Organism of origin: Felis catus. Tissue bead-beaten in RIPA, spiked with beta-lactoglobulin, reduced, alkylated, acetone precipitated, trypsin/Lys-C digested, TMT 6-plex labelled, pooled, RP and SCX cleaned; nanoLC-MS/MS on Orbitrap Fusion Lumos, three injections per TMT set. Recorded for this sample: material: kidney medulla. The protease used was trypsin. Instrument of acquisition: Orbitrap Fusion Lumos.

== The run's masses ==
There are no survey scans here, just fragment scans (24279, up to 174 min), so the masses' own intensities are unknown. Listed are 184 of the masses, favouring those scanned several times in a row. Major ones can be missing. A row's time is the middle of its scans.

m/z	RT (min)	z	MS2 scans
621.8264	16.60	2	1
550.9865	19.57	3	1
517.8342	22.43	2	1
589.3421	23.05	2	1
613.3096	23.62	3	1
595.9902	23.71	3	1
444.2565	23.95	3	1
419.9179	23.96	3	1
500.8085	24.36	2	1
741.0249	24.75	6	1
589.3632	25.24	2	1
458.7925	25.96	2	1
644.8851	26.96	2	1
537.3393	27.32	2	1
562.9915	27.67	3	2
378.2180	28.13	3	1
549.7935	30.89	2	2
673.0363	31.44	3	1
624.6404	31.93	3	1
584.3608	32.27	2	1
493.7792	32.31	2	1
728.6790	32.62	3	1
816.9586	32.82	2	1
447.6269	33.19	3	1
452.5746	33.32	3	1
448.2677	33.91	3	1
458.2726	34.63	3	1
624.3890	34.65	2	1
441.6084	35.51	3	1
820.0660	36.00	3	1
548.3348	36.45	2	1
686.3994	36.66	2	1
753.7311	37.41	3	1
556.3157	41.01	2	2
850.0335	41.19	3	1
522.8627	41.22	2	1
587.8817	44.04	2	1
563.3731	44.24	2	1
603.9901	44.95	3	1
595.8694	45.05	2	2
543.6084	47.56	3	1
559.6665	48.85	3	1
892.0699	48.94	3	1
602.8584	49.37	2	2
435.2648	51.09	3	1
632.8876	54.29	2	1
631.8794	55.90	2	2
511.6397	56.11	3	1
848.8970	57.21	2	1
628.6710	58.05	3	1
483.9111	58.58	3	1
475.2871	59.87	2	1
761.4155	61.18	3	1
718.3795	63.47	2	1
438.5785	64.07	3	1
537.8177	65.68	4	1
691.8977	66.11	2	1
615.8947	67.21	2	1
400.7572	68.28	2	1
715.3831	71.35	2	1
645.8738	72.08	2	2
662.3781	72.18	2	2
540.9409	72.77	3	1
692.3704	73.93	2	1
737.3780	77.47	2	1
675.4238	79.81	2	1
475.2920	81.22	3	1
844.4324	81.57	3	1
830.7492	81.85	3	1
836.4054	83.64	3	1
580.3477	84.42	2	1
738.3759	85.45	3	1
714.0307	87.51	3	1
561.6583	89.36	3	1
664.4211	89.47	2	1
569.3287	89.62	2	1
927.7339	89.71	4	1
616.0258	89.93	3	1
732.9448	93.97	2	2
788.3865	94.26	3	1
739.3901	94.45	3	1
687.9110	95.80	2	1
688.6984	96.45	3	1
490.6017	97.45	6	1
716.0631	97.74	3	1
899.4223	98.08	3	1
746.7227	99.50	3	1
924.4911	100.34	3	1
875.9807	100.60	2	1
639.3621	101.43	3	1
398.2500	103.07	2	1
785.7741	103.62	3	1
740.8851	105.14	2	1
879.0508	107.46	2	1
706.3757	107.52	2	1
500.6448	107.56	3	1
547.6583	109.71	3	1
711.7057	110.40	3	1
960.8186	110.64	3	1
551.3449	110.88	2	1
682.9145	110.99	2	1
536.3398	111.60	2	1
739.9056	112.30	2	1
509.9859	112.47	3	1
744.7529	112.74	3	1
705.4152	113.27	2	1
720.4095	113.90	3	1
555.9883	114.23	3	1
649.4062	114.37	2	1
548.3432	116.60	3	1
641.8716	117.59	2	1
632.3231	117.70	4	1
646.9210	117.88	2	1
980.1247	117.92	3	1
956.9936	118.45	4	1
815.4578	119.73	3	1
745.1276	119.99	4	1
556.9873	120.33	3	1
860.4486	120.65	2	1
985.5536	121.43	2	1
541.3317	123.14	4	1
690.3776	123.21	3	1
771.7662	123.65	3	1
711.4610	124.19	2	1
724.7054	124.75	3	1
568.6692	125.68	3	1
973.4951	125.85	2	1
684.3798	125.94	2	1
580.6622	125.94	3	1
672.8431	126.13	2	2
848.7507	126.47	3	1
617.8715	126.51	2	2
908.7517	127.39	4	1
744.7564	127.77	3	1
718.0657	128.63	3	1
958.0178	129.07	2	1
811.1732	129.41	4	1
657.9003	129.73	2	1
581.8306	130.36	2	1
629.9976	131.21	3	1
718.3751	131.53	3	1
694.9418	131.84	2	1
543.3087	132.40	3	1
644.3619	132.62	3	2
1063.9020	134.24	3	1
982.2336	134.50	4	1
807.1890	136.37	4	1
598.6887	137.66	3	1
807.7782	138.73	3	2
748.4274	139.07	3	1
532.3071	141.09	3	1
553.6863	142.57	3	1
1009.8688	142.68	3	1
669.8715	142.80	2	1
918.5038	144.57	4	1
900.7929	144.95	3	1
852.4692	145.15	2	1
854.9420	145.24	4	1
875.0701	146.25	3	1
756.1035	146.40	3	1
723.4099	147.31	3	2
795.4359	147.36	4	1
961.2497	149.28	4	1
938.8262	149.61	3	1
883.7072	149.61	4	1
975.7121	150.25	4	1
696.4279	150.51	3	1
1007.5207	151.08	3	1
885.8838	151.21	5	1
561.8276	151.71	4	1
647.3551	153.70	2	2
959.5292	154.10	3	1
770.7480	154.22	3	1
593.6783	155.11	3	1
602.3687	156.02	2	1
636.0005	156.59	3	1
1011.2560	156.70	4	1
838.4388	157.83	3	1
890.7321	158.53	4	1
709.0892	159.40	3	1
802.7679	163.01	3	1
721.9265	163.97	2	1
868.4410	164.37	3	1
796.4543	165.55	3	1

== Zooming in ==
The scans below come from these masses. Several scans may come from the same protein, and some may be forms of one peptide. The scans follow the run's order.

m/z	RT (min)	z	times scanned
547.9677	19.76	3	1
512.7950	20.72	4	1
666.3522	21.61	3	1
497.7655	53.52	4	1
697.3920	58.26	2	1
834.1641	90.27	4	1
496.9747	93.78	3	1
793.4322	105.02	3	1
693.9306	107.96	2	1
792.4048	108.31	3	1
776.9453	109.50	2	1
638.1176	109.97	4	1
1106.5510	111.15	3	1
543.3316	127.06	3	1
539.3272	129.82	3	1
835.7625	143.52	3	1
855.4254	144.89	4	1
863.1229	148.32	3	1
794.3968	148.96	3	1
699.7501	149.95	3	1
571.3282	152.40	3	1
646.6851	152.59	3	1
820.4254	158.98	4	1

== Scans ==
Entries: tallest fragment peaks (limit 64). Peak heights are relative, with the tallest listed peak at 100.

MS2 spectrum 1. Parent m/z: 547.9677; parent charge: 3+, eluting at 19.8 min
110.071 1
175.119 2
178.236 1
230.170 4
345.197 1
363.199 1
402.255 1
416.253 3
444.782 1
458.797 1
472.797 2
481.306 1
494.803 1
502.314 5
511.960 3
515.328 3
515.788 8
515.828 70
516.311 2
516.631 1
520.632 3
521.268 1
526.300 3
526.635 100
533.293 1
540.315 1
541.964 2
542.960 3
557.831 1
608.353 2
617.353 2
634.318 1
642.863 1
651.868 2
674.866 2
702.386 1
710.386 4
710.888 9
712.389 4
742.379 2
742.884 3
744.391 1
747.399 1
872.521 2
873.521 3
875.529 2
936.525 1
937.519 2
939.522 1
Peaks accounted for: 526.635: prec-CH4SO(3+) | 230.170: whole tag | 416.253: b3(2+) | 175.119: y1 | 472.797: b4(2+) | 541.964: prec-H2O(3+) | 674.866: b8-H2O(2+) | 516.311: b5(2+) | 747.399: y7-CH4SO | 345.197: b1 | 363.199: y3 | 634.318: y6-CH4SO
Hits:
  [TMT6plex]-DK[TMT6plex]EISM[Oxidation]TSTR	fairly confident

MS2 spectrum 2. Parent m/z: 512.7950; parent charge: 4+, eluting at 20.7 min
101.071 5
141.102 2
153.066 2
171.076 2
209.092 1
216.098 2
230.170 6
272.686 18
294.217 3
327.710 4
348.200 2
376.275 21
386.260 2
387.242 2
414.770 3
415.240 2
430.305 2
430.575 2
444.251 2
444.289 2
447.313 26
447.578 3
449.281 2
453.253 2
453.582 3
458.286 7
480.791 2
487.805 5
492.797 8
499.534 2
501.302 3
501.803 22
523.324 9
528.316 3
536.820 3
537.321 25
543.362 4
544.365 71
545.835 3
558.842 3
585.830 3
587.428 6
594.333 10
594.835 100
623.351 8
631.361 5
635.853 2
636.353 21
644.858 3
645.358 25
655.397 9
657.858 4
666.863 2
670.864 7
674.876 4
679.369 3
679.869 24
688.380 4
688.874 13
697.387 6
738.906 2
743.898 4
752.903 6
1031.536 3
Peaks accounted for: 594.835: b8(2+) | 544.365: y3 | 447.313: y2 | 645.358: b9(2+) | 537.321: b7(2+) | 679.869: b10-H2O(2+) | 501.803: b6(2+) | 376.275: y1 | 636.353: b9-H2O(2+) | 272.686: y3(2+) | 688.874: b10(2+) | 655.397: y4-NH3 | 492.797: b6-H2O(2+) | 458.286: b5(2+) | 230.170: whole tag | 587.428: b1 | 752.903: b11(2+) | 101.071: imm. Q | 743.898: b11-H2O(2+) | 414.770: b4(2+) | 585.830: b8-H2O(2+) | 528.316: b7-H2O(2+) | 294.217: b1(2+) | 216.098: int SQ | 449.281: b5-H2O(2+) | 386.260: b3(2+)
Hits:
  [TMT6plex]-K[TMT6plex]PSGSSADTSQPAK[TMT6plex]	confident

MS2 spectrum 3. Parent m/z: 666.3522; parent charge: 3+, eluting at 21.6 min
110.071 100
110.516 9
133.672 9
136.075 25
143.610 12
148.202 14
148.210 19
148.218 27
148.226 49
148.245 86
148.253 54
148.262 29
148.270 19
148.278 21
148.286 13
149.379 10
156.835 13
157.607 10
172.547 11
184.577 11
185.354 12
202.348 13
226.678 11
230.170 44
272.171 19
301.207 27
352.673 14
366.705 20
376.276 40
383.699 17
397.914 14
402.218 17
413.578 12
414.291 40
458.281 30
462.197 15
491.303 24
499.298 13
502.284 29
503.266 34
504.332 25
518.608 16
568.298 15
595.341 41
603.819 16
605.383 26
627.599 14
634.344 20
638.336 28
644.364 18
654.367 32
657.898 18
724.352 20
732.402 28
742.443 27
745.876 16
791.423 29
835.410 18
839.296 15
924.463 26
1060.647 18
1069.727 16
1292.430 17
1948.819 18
Peaks accounted for: 110.071: imm. H | 230.170: whole tag | 595.341: b3 | 376.276: y1 | 654.367: y3 | 458.281: b2 | 791.423: y4 | 732.402: b4 | 136.075: imm. Y | 491.303: y2 | 366.705: b4(2+) | 603.819: b8(2+) | 568.298: b7(2+)
Hits:
  [TMT6plex]-VEHHFQQAHYDK[TMT6plex]	confident

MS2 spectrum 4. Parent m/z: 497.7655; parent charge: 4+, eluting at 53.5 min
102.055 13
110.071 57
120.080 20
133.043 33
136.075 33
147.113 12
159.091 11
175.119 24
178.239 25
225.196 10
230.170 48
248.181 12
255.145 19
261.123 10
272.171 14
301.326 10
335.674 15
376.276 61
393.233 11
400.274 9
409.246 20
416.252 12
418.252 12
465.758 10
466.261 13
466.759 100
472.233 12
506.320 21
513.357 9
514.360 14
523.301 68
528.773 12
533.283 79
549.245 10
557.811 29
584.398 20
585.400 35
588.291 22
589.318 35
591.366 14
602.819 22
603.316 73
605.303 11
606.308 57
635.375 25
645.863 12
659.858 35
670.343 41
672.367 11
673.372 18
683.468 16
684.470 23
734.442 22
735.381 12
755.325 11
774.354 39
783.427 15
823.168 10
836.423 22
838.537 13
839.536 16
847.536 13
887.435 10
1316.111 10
Peaks accounted for: 466.759: b4(2+) | 533.283: y4 | 603.316: b6(2+) | 523.301: b5(2+) | 110.071: imm. H | 230.170: whole tag | 670.343: y5 | 659.858: b7(2+) | 133.043: imm. C(cam) | 175.119: y1 | 409.246: b3(2+) | 120.080: imm. F | 255.145: y2-NH3 | 783.427: y6 | 335.674: y5(2+) | 272.171: y2 | 528.773: y8(2+) | 472.233: y7(2+)
Hits:
  [TMT6plex]-DK[TMT6plex]DN[Deamidated]LC[Carbamidomethyl]LHFNPR	confident

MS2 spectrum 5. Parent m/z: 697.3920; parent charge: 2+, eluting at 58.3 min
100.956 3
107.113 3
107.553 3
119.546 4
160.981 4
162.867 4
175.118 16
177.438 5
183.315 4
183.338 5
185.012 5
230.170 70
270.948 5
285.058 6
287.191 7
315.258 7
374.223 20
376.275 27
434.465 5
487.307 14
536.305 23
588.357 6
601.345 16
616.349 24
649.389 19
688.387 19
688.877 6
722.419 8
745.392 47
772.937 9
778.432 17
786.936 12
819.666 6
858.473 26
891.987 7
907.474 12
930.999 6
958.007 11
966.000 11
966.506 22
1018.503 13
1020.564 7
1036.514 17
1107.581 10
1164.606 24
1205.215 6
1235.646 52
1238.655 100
Peaks accounted for: 230.170: whole tag | 745.392: b5 | 376.275: y1 | 858.473: b6 | 616.349: b4 | 536.305: y2 | 374.223: b2 | 688.387: prec-H2O(2+) | 649.389: y3 | 778.432: y4 | 487.307: b3 | 1018.503: b7 | 907.474: y5 | 1107.581: y7 | 1020.564: y6 | 287.191: b1 | 688.877: prec-NH3(2+) | 588.357: a4
Hits:
  [TMT6plex]-GSLEELC[Carbamidomethyl]K[TMT6plex]	confident

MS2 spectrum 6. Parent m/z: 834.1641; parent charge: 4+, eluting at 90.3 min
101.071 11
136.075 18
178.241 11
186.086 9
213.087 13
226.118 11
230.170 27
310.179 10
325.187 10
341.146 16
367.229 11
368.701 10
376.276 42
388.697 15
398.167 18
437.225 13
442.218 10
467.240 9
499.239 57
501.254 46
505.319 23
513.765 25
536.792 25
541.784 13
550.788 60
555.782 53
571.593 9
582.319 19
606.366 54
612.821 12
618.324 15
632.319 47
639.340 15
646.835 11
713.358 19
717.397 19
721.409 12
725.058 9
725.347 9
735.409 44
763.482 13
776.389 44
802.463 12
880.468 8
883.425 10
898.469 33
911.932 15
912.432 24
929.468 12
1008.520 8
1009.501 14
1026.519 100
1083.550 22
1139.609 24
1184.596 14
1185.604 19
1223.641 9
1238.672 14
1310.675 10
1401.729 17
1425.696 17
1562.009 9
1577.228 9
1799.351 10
Peaks accounted for: 499.239: b7(2+) | 606.366: y3 | 555.782: b8(2+) | 735.409: y4 | 776.389: y12-NH3(2+) | 376.276: y1 | 898.469: y5 | 230.170: whole tag | 513.765: y6(2+) | 912.432: b15(2+) iso1 | 505.319: y2 | 1083.550: y7 | 1185.604: y8 iso1 | 717.397: y4-H2O | 713.358: b11(2+) | 582.319: b3 | 398.167: int PDQG | 136.075: imm. Y | 1425.696: b11 | 341.146: int PDQ | 911.932: b15(2+) | 639.340: b4 | 1009.501: y6-NH3 | 1184.596: y8 | 213.087: int DP | 101.071: imm. Q | 367.229: b1 | 646.835: b10-H2O(2+) | 1310.675: b10 | 368.701: b5(2+) | 883.425: b6 | 442.218: b6(2+) | 1223.641: b9 | 186.086: int QG | 1008.520: y6-H2O | 880.468: y5-H2O
Hits:
  [TMT6plex]-HSQGPM[Oxidation]NLLSDPDQGVEVTGQYETEK[TMT6plex]	confident

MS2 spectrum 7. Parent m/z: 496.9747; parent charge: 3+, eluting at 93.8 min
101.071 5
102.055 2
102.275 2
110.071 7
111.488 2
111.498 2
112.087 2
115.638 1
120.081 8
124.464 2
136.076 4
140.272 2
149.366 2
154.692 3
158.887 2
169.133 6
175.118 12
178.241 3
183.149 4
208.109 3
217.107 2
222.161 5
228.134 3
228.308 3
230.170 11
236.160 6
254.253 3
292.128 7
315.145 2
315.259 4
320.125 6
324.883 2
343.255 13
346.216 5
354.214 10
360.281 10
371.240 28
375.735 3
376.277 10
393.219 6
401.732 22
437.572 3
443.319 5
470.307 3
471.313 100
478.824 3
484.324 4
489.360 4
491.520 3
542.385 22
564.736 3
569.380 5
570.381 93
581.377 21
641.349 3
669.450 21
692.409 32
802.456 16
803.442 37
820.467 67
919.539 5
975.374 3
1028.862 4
Peaks accounted for: no ion series assigned
Hits: no reliable match

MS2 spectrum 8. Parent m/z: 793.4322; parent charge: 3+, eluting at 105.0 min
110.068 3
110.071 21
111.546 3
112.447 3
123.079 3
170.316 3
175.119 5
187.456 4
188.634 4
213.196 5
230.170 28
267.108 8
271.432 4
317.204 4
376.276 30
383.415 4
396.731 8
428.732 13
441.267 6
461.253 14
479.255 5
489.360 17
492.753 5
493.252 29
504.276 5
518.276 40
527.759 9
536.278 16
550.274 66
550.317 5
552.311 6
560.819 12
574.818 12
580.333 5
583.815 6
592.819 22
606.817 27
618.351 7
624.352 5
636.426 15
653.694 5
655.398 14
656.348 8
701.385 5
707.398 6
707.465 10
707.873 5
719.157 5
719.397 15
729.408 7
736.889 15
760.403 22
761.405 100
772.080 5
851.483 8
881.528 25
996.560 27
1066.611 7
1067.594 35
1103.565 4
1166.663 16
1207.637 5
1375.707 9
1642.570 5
Peaks accounted for: 550.274: b8(2+) | 1067.594: y8 | 376.276: y1 | 493.252: b7(2+) | 230.170: whole tag | 606.817: b9(2+) | 996.560: y7 | 881.528: y6 | 110.071: imm. H | 489.360: y2 | 1166.663: y9 | 636.426: y3 | 719.397: b5 | 655.398: b5-CH4SO | 428.732: b6(2+) | 707.465: y4 | 656.348: b10(2+) | 267.108: int HE | 618.351: b4 | 441.267: y6(2+) | 701.385: b5-H2O
Hits:
  [TMT6plex]-GAM[Oxidation]LTHENIVAN[Deamidated]SSAFLK[TMT6plex]	confident

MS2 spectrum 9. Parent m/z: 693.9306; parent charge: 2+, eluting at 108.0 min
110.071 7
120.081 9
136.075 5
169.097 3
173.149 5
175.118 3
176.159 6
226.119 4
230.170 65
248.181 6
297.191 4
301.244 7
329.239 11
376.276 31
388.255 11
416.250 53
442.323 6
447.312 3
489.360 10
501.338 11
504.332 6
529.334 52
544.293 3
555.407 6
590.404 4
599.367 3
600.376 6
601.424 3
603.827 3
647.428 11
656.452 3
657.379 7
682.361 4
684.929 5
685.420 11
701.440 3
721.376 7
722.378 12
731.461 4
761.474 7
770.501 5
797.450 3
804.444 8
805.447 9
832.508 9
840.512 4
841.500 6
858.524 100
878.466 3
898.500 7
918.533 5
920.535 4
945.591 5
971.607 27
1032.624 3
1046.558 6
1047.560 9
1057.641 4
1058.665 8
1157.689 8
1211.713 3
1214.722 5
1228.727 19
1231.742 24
Peaks accounted for: 858.524: y6 | 230.170: whole tag | 416.250: b1 | 529.334: b2 | 376.276: y1 | 971.607: y7 | 501.338: a2 | 685.420: prec-NH3(2+) | 647.428: y4 | 388.255: a1 | 489.360: y2 | 761.474: y5 | 898.500: b6 | 841.500: y6-NH3 | 684.929: prec-H2O(2+) | 840.512: y6-H2O | 590.404: y3 | 797.450: b5
Hits:
  [TMT6plex]-WLPNGTLK[TMT6plex]	confident
Probably mixed in: [TMT6plex]-QGEIFLLPAGVPHSPQR/3 at m/z 692.39, with 175.118: y1 | 544.293: b3 | 657.379: b4 | 721.376: y6 | 804.444: b5

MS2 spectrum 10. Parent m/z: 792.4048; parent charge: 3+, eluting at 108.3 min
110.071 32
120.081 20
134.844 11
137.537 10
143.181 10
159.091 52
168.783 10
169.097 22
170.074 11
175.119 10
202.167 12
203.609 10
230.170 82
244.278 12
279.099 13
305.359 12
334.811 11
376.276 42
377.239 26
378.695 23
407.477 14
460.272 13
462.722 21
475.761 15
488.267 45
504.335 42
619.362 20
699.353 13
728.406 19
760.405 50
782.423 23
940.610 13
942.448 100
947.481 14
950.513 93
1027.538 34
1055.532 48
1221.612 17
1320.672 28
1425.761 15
Peaks accounted for: 942.448: b8 | 950.513: y6 | 230.170: whole tag | 159.091: imm. W | 1055.532: b9 | 488.267: b3 | 504.335: y2 | 376.276: y1 | 1027.538: a9 | 1320.672: y9 | 782.423: y4 | 169.097: int PA | 619.362: y3 | 1221.612: b11-H2O | 475.761: y6(2+) | 460.272: a3 | 279.099: int YD
Hits:
  [TMT6plex]-SGNPNGEGLPSWPAYDQK[TMT6plex]	confident

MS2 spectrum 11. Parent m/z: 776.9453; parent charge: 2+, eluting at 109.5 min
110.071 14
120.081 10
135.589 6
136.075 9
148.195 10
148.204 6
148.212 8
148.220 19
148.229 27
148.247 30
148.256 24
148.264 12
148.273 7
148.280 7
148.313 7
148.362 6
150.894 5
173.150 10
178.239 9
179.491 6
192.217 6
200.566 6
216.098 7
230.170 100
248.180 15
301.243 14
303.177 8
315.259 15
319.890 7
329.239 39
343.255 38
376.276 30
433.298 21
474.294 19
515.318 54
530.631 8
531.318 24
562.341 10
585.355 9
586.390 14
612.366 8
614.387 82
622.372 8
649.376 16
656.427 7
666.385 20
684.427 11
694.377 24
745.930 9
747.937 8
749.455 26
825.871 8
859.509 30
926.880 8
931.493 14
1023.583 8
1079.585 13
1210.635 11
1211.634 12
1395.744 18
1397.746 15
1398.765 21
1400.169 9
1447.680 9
Peaks accounted for: 230.170: whole tag | 343.255: b1 | 859.509: y6 | 376.276: y1 | 531.318: b3 | 694.377: b4 | 433.298: y2 | 666.385: a4 | 474.294: b2 | 649.376: y4 | 315.259: a1 | 1079.585: y8 | 1211.634: y9 iso1 | 1210.635: y9 | 562.341: y3 | 136.075: imm. Y
Hits:
  [TMT6plex]-LMGYPLSEGK[TMT6plex]	confident

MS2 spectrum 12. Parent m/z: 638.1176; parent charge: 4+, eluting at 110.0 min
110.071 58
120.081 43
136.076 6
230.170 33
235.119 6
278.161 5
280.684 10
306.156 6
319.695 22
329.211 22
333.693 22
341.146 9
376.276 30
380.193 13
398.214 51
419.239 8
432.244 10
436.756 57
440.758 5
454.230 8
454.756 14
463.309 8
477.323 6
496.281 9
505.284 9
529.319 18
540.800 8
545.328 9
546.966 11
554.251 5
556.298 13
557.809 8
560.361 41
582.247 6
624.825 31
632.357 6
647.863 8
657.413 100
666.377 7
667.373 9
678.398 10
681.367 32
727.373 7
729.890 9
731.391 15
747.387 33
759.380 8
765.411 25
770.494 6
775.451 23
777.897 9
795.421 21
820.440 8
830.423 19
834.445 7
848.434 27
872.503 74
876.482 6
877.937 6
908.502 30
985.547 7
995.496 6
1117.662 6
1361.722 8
Peaks accounted for: 657.413: y4 | 110.071: imm. H | 398.214: b5(2+) | 560.361: y3 | 230.170: whole tag | 681.367: b10(2+) | 624.825: b9(2+) | 376.276: y1 | 908.502: b6 | 765.411: b12(2+) | 329.211: y4(2+) | 333.693: b4(2+) | 795.421: b5 | 529.319: b3 | 454.756: b6(2+) | 556.298: b13(3+) | 380.193: int HEL | 280.684: y3(2+) | 341.146: int PNE | 729.890: b11(2+) | 463.309: y2 | 1361.722: b10 | 419.239: int LPAH | 454.230: int ELPN | 666.377: b4 | 770.494: y5 | 306.156: int PAH
Hits:
  [TMT6plex]-LEGHELPNELPAHLLPPSK[TMT6plex]	confident

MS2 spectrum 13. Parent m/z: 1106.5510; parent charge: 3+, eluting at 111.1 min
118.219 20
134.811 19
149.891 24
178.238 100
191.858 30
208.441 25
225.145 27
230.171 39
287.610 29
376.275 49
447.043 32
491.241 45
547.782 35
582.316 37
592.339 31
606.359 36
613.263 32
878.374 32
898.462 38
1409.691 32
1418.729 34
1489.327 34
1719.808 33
Against scan 6, this peptide measures about 16.00 Da lighter. Shared peaks include that scan's b3, y1, y3 and y5. Shifted by that mass, divided by the ion's charge: scan 6's b7(2+) to 491.241, b8(2+) to 547.782, b11 to 1409.691.
Peaks accounted for: 376.275: y1 | 491.241: b7(2+) | 230.171: whole tag | 898.462: y5 | 582.316: b3 | 606.359: y3 | 547.782: b8(2+) | 1409.691: b11
Hits:
  [TMT6plex]-HSQGPMNLLSDPDQGVEVTGQYETEK[TMT6plex]	fairly confident

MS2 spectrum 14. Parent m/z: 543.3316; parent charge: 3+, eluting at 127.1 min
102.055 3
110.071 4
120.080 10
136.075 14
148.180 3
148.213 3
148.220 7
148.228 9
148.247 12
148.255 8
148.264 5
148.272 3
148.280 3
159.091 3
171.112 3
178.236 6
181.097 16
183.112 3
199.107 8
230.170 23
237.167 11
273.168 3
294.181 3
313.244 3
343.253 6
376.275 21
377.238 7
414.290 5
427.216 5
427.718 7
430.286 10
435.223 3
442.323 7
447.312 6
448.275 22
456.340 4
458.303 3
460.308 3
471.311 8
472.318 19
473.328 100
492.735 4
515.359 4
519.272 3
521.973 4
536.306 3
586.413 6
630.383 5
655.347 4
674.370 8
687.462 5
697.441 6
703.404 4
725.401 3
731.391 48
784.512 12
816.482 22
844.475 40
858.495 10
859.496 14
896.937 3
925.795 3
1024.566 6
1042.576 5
Peaks accounted for: 473.328: y2 | 731.391: b5 | 844.475: b6 | 230.170: whole tag | 448.275: b2 | 816.482: a6 | 376.275: y1 | 181.097: int PT-H2O | 784.512: y5 | 237.167: y2(2+) | 120.080: imm. F | 199.107: int PT | 674.370: b4 | 377.238: b1 | 1024.566: b8-H2O | 586.413: y3 | 687.462: y4 | 1042.576: b8 | 171.112: int GL | 102.055: imm. E
Hits:
  [TMT6plex]-FAPEGLPTIPK[TMT6plex]	confident

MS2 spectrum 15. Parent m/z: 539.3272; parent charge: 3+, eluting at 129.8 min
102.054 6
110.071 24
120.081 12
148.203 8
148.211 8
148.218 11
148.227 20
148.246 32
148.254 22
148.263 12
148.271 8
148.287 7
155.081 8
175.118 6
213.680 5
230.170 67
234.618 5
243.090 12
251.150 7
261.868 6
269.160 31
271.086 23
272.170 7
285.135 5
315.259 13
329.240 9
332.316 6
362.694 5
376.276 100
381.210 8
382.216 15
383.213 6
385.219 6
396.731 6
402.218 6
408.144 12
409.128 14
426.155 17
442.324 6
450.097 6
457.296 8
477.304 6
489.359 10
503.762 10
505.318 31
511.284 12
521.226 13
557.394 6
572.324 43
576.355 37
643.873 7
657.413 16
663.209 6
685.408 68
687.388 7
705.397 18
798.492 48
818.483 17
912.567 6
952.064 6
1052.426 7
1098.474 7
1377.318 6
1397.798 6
Peaks accounted for: 376.276: y1 | 685.408: b4 | 230.170: whole tag | 798.492: b5 | 572.324: b3 | 576.355: y3 | 505.318: y2 | 705.397: y4 | 818.483: y5 | 657.413: a4 | 329.240: b1 | 687.388: y4-H2O | 102.054: imm. E
Hits:
  [TMT6plex]-VENLLLEAEK[TMT6plex]	confident

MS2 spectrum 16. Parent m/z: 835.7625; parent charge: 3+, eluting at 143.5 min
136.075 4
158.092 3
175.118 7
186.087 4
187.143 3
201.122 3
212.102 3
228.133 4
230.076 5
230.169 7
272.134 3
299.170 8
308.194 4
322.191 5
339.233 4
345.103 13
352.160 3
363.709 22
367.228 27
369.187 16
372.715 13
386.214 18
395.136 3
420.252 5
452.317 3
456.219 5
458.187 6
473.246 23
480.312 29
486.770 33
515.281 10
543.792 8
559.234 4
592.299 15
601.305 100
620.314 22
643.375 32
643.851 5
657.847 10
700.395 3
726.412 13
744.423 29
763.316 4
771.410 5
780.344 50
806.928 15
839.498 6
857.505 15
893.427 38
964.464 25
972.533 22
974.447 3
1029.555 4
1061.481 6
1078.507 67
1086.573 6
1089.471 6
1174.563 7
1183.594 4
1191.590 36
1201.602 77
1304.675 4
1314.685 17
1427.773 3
Peaks accounted for: 601.305: b9(2+) | 1201.602: b9 | 1078.507: y9 | 780.344: y6 | 893.427: y7 | 1191.590: y10 | 486.770: b6(2+) | 643.375: b3 | 480.312: b2 | 744.423: b4 | 367.228: b1 | 964.464: y8 | 473.246: y4 | 620.314: y5 | 363.709: b4-H2O(2+) | 972.533: b6 | 386.214: y3 | 1314.685: b10 | 369.187: y3-NH3 | 857.505: b5 | 806.928: b13(2+) | 592.299: b9-H2O(2+) | 372.715: b4(2+) | 726.412: b4-H2O | 345.103: int DGGD | 515.281: b7(2+) | 657.847: b10(2+) | 543.792: b8(2+) | 299.170: int INA | 230.169: whole tag | 175.118: y1 | 1174.563: y10-NH3 | 1061.481: y9-NH3 | 839.498: b5-H2O | 1086.573: b8 | 771.410: b12(2+) | 456.219: y4-NH3 | 322.191: b3(2+) | 230.076: int DGG | 420.252: b5-H2O(2+) | 136.075: imm. Y | 1304.675: y11 | 186.087: int NA | 1183.594: b9-H2O | 1029.555: b7 | 339.233: a1 | 763.316: y6-NH3 | 228.133: int IN | 158.092: y1-NH3 | 395.136: int C[Carbamidomethyl]FS | 452.317: a2 | 272.134: y2-NH3 | 1427.773: b11 | 212.102: int PN
Hits:
  [TMT6plex]-HLYTLDGGDIINALC[Carbamidomethyl]FSPNR	confident

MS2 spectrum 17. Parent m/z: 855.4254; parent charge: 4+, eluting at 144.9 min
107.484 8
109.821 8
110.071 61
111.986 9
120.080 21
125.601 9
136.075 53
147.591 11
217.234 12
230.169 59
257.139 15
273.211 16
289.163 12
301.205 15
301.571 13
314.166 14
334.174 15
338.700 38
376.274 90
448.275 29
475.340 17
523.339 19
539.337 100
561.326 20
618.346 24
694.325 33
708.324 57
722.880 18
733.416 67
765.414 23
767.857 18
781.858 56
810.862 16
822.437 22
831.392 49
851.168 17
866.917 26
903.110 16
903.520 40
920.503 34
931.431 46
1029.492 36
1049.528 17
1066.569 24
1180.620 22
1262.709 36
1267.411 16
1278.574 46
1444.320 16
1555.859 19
Peaks accounted for: 539.337: y2 | 376.274: y1 | 733.416: y4 | 110.071: imm. H | 230.169: whole tag | 708.324: b11(2+) | 781.858: b12(2+) | 136.075: imm. Y | 831.392: b13(2+) | 1278.574: b10 | 931.431: b15(2+) | 903.520: y6 | 338.700: y3(2+) | 1029.492: b17-H2O(2+) | 866.917: b14(2+) | 618.346: b4 | 765.414: b5 | 822.437: b6 | 1180.620: y8 | 120.080: imm. F | 561.326: b3 | 851.168: prec-NH3(4+) | 334.174: int YGI
Hits:
  [TMT6plex]-TMVGFGPEDDHFVAELTYNYGIGHYK[TMT6plex]	confident

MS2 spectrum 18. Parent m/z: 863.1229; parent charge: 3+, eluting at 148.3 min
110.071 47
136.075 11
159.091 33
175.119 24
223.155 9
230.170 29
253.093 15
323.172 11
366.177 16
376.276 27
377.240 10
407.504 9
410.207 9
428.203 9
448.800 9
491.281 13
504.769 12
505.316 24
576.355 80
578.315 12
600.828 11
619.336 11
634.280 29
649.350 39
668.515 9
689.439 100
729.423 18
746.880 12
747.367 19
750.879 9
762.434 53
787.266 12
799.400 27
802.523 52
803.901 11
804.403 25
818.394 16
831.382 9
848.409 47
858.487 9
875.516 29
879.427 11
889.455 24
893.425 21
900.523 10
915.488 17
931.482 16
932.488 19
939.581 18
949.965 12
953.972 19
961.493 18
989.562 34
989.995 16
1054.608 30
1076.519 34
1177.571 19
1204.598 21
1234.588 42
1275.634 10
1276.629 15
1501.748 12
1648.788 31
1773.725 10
Peaks accounted for: 689.439: y4 | 576.355: y3 | 802.523: y5 | 848.409: b5 | 110.071: imm. H | 1234.588: b9 | 1076.519: b7 | 159.091: imm. W | 1648.788: b12 | 1054.608: y7 | 230.170: whole tag | 376.276: y1 | 505.316: y2 | 893.425: b13(2+) | 1177.571: b8 | 939.581: y6 | 961.493: b6 | 366.177: int LDH | 253.093: int DH | 949.965: b14(2+) | 619.336: b3 | 377.240: b1 | 831.382: b5-NH3
Hits:
  [TMT6plex]-FQNNDIDTGWLDHLIAEK[TMT6plex]	confident

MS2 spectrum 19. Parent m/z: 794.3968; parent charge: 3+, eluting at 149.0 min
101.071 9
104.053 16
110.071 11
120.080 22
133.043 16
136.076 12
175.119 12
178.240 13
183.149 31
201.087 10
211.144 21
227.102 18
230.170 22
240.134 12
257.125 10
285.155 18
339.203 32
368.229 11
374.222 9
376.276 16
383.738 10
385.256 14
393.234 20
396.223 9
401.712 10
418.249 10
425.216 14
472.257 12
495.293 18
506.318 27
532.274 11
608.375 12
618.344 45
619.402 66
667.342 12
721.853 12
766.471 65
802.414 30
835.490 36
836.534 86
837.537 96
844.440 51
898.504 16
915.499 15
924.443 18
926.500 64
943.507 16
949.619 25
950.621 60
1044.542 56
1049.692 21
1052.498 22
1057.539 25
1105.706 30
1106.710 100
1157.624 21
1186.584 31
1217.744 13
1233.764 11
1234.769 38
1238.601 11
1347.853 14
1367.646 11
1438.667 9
Peaks accounted for: 844.440: b6 | 618.344: b4 | 230.170: whole tag | 120.080: imm. F | 1052.498: y8 | 924.443: y7 | 943.507: b7 | 425.216: y3 | 667.342: y5 | 175.119: y1 | 136.076: imm. Y | 1367.646: y11 | 1238.601: y10 | 101.071: imm. Q | 1438.667: y12 | 374.222: b2
Hits:
  [TMT6plex]-GSPFPEVAESVQQELESYR	confident

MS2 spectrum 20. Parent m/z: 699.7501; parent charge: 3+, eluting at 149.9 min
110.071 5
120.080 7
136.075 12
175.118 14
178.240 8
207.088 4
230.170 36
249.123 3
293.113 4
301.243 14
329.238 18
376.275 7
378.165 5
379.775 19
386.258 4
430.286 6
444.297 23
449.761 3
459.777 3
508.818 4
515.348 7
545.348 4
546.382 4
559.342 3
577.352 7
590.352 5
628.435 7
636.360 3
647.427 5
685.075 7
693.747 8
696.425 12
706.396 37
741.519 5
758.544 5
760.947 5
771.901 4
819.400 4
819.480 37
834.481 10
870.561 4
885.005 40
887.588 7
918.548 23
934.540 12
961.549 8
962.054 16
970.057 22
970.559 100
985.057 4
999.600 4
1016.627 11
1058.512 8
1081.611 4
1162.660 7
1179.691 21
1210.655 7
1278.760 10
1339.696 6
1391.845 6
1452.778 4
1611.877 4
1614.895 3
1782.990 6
Peaks accounted for: 885.005: y12(2+) | 706.396: b4 | 819.480: b5 | 230.170: whole tag | 918.548: b6 | 444.297: y5(2+) | 1179.691: y7 | 379.775: y4(2+) | 329.238: b1 | 301.243: a1 | 175.118: y1 | 136.075: imm. Y | 696.425: y9(2+) | 1016.627: y6 | 834.481: y11(2+) | 1278.760: y8 | 693.747: prec-H2O(3+) | 1162.660: y7-NH3 | 577.352: b3 | 515.348: y2-NH3 | 1210.655: b8 | 120.080: imm. F | 628.435: y3-NH3 | 887.588: y5 | 430.286: b2 | 1339.696: b9 | 1391.845: y9 | 741.519: y4-NH3 | 758.544: y4 | 378.165: int TFE | 590.352: y7(2+) | 760.947: y10(2+) | 870.561: y5-NH3 | 999.600: y6-NH3 | 1452.778: b10 | 1081.611: b7 | 508.818: y6(2+) | 293.113: int YE | 249.123: int TF | 559.342: b3-H2O
Hits:
  [TMT6plex]-VTFELVYEELLK[TMT6plex]R	confident

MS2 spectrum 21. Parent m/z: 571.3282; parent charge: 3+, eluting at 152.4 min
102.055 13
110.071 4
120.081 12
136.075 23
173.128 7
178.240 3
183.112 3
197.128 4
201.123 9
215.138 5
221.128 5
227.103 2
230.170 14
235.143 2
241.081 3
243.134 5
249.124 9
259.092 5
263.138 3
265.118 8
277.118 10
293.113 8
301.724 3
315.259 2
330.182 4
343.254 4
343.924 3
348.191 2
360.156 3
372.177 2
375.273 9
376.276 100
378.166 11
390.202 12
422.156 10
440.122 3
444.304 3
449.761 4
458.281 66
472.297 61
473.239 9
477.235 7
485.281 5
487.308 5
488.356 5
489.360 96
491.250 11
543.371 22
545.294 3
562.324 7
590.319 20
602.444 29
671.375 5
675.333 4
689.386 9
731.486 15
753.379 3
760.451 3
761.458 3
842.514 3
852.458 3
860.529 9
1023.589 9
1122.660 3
Peaks accounted for: 376.276: y1 | 489.360: y2 | 602.444: y3 | 136.075: imm. Y | 590.319: b5 | 731.486: y4 | 230.170: whole tag | 102.055: imm. E | 120.081: imm. F | 390.202: int FEL | 378.166: int TFE | 491.250: int TFEL | 277.118: int FE | 422.156: int YEE | 689.386: b6 | 1023.589: y6 | 249.124: int TF | 860.529: y5 | 201.123: b2 | 293.113: int YE | 265.118: int YE-CO | 477.235: b4 | 562.324: a5 | 173.128: a2 | 259.092: int EE | 243.134: int EL | 221.128: int TF-CO | 671.375: b6-H2O | 215.138: int EL-CO | 330.182: b3-H2O | 852.458: b7 | 183.112: b2-H2O | 241.081: int EE-H2O | 842.514: y5-H2O | 360.156: int TFE-H2O | 263.138: int VY | 1122.660: y7 | 301.724: y3(2+) | 372.177: int EEL | 348.191: b3 | 235.143: int VY-CO
Hits:
  VTFELVYEELLK[TMT6plex]	confident

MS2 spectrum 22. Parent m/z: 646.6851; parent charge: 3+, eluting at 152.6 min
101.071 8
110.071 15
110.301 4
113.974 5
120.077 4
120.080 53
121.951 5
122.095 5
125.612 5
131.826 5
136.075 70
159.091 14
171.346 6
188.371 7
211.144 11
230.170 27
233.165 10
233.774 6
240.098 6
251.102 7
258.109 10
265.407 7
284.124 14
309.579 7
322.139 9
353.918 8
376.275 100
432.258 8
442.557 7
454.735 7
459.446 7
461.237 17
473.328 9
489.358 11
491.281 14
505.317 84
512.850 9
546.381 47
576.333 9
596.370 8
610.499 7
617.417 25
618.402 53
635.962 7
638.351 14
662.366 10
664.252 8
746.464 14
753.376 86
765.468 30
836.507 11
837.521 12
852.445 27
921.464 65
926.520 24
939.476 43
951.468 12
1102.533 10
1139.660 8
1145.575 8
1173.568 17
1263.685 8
Peaks accounted for: 376.275: y1 | 753.376: b5 | 505.317: y2 | 136.075: imm. Y | 921.464: b7-H2O | 120.080: imm. F | 618.402: y3 | 939.476: b7 | 765.468: y4 | 230.170: whole tag | 852.445: b6 | 1173.568: b9 | 461.237: int AFLE | 638.351: b4 | 491.281: b3 | 836.507: y5 | 1102.533: b8 | 322.139: int SYA | 1145.575: a9 | 251.102: int SY
Hits:
  [TMT6plex]-GFGFDVSYAFLEK[TMT6plex]	confident

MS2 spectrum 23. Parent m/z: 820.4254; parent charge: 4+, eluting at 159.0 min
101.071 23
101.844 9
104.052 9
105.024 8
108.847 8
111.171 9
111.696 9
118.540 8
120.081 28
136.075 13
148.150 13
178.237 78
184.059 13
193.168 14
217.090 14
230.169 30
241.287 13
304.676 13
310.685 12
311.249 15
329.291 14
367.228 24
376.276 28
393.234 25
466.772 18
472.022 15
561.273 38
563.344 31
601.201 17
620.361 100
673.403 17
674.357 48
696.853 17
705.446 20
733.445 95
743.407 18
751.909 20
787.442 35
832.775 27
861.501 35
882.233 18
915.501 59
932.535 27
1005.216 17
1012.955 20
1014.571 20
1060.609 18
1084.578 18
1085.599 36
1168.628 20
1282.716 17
Peaks accounted for: 620.361: b4 | 733.445: b5 | 915.501: y8 | 674.357: y6 | 561.273: y5 | 1085.599: y10 | 861.501: b6 | 787.442: y7 | 563.344: b3 | 230.169: whole tag | 932.535: b7 | 393.234: b1 | 101.071: imm. Q | 1014.571: y9 | 705.446: a5 | 1060.609: b8 | 136.075: imm. Y | 104.052: imm. M
Hits:
  [TMT6plex]-YVAGIQAQGGTNINDAMLM[Oxidation]AVQLLSNANR	tentative
  [TMT6plex]-YVAGIQAQGGTNINDAM[Oxidation]LMAVQLLSNANR	doubtful

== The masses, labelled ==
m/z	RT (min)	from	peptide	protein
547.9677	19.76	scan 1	[TMT6plex]-DK[TMT6plex]EISM[Oxidation]TSTR	AMBP
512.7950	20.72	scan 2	[TMT6plex]-K[TMT6plex]PSGSSADTSQPAK[TMT6plex]	ITIH4
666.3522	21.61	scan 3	[TMT6plex]-VEHHFQQAHYDK[TMT6plex]	ACACB
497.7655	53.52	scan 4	[TMT6plex]-DK[TMT6plex]DN[Deamidated]LC[Carbamidomethyl]LHFNPR	LGALS1
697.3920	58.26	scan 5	[TMT6plex]-GSLEELC[Carbamidomethyl]K[TMT6plex]	ACSL5
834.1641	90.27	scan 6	[TMT6plex]-HSQGPM[Oxidation]NLLSDPDQGVEVTGQYETEK[TMT6plex]	ITIH4
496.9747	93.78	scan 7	no label	-
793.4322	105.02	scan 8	[TMT6plex]-GAM[Oxidation]LTHENIVAN[Deamidated]SSAFLK[TMT6plex]	ACSL5
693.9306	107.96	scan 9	[TMT6plex]-WLPNGTLK[TMT6plex]	ACSL5
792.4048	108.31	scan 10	[TMT6plex]-SGNPNGEGLPSWPAYDQK[TMT6plex]	CES-K1
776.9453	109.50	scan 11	[TMT6plex]-LMGYPLSEGK[TMT6plex]	CES-K1
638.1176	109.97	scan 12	[TMT6plex]-LEGHELPNELPAHLLPPSK[TMT6plex]	EHD3
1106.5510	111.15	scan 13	[TMT6plex]-HSQGPMNLLSDPDQGVEVTGQYETEK[TMT6plex]	ITIH4
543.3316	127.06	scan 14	[TMT6plex]-FAPEGLPTIPK[TMT6plex]	ITIH4
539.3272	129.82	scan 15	[TMT6plex]-VENLLLEAEK[TMT6plex]	ROCK2
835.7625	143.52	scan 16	[TMT6plex]-HLYTLDGGDIINALC[Carbamidomethyl]FSPNR	RACK1
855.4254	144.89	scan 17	[TMT6plex]-TMVGFGPEDDHFVAELTYNYGIGHYK[TMT6plex]	CALB2
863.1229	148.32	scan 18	[TMT6plex]-FQNNDIDTGWLDHLIAEK[TMT6plex]	ACACB
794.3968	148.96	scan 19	[TMT6plex]-GSPFPEVAESVQQELESYR	SCFD1
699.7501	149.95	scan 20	[TMT6plex]-VTFELVYEELLK[TMT6plex]R	ITIH4
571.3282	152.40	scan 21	VTFELVYEELLK[TMT6plex]	ITIH4
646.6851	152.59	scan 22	[TMT6plex]-GFGFDVSYAFLEK[TMT6plex]	ITIH4
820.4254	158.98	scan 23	[TMT6plex]-YVAGIQAQGGTNINDAMLM[Oxidation]AVQLLSNANR (site uncertain)	ITIH4

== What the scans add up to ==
- Scans 2, 6, 13, 14, 20, 21, 22 and 23: 7 peptides of Inter-alpha-trypsin inhibitor heavy chain 4 (ITIH4, A0ABI7XZM6). These scans cover residues 195-207, 317-327, 394-422, 470-482, 766-779 and 810-835 of its 988 residues.
- Scans 3 and 18: 2 peptides of acetyl-CoA carboxylase (ACACB, A0ABI8AE72). These scans cover residues 744-761 and 1138-1149 of its 2456 residues.
- Scans 5, 8 and 9: 3 peptides of Long-chain-fatty-acid--CoA ligase (ACSL5, A0ABI7W132). These scans cover residues 323-340, 582-589 and 657-664 of its 736 residues.
- Scans 10 and 11: 2 peptides of Carboxylic ester hydrolase (CES-K1, Q766D7). These scans cover residues 362-371 and 505-522 of its 566 residues.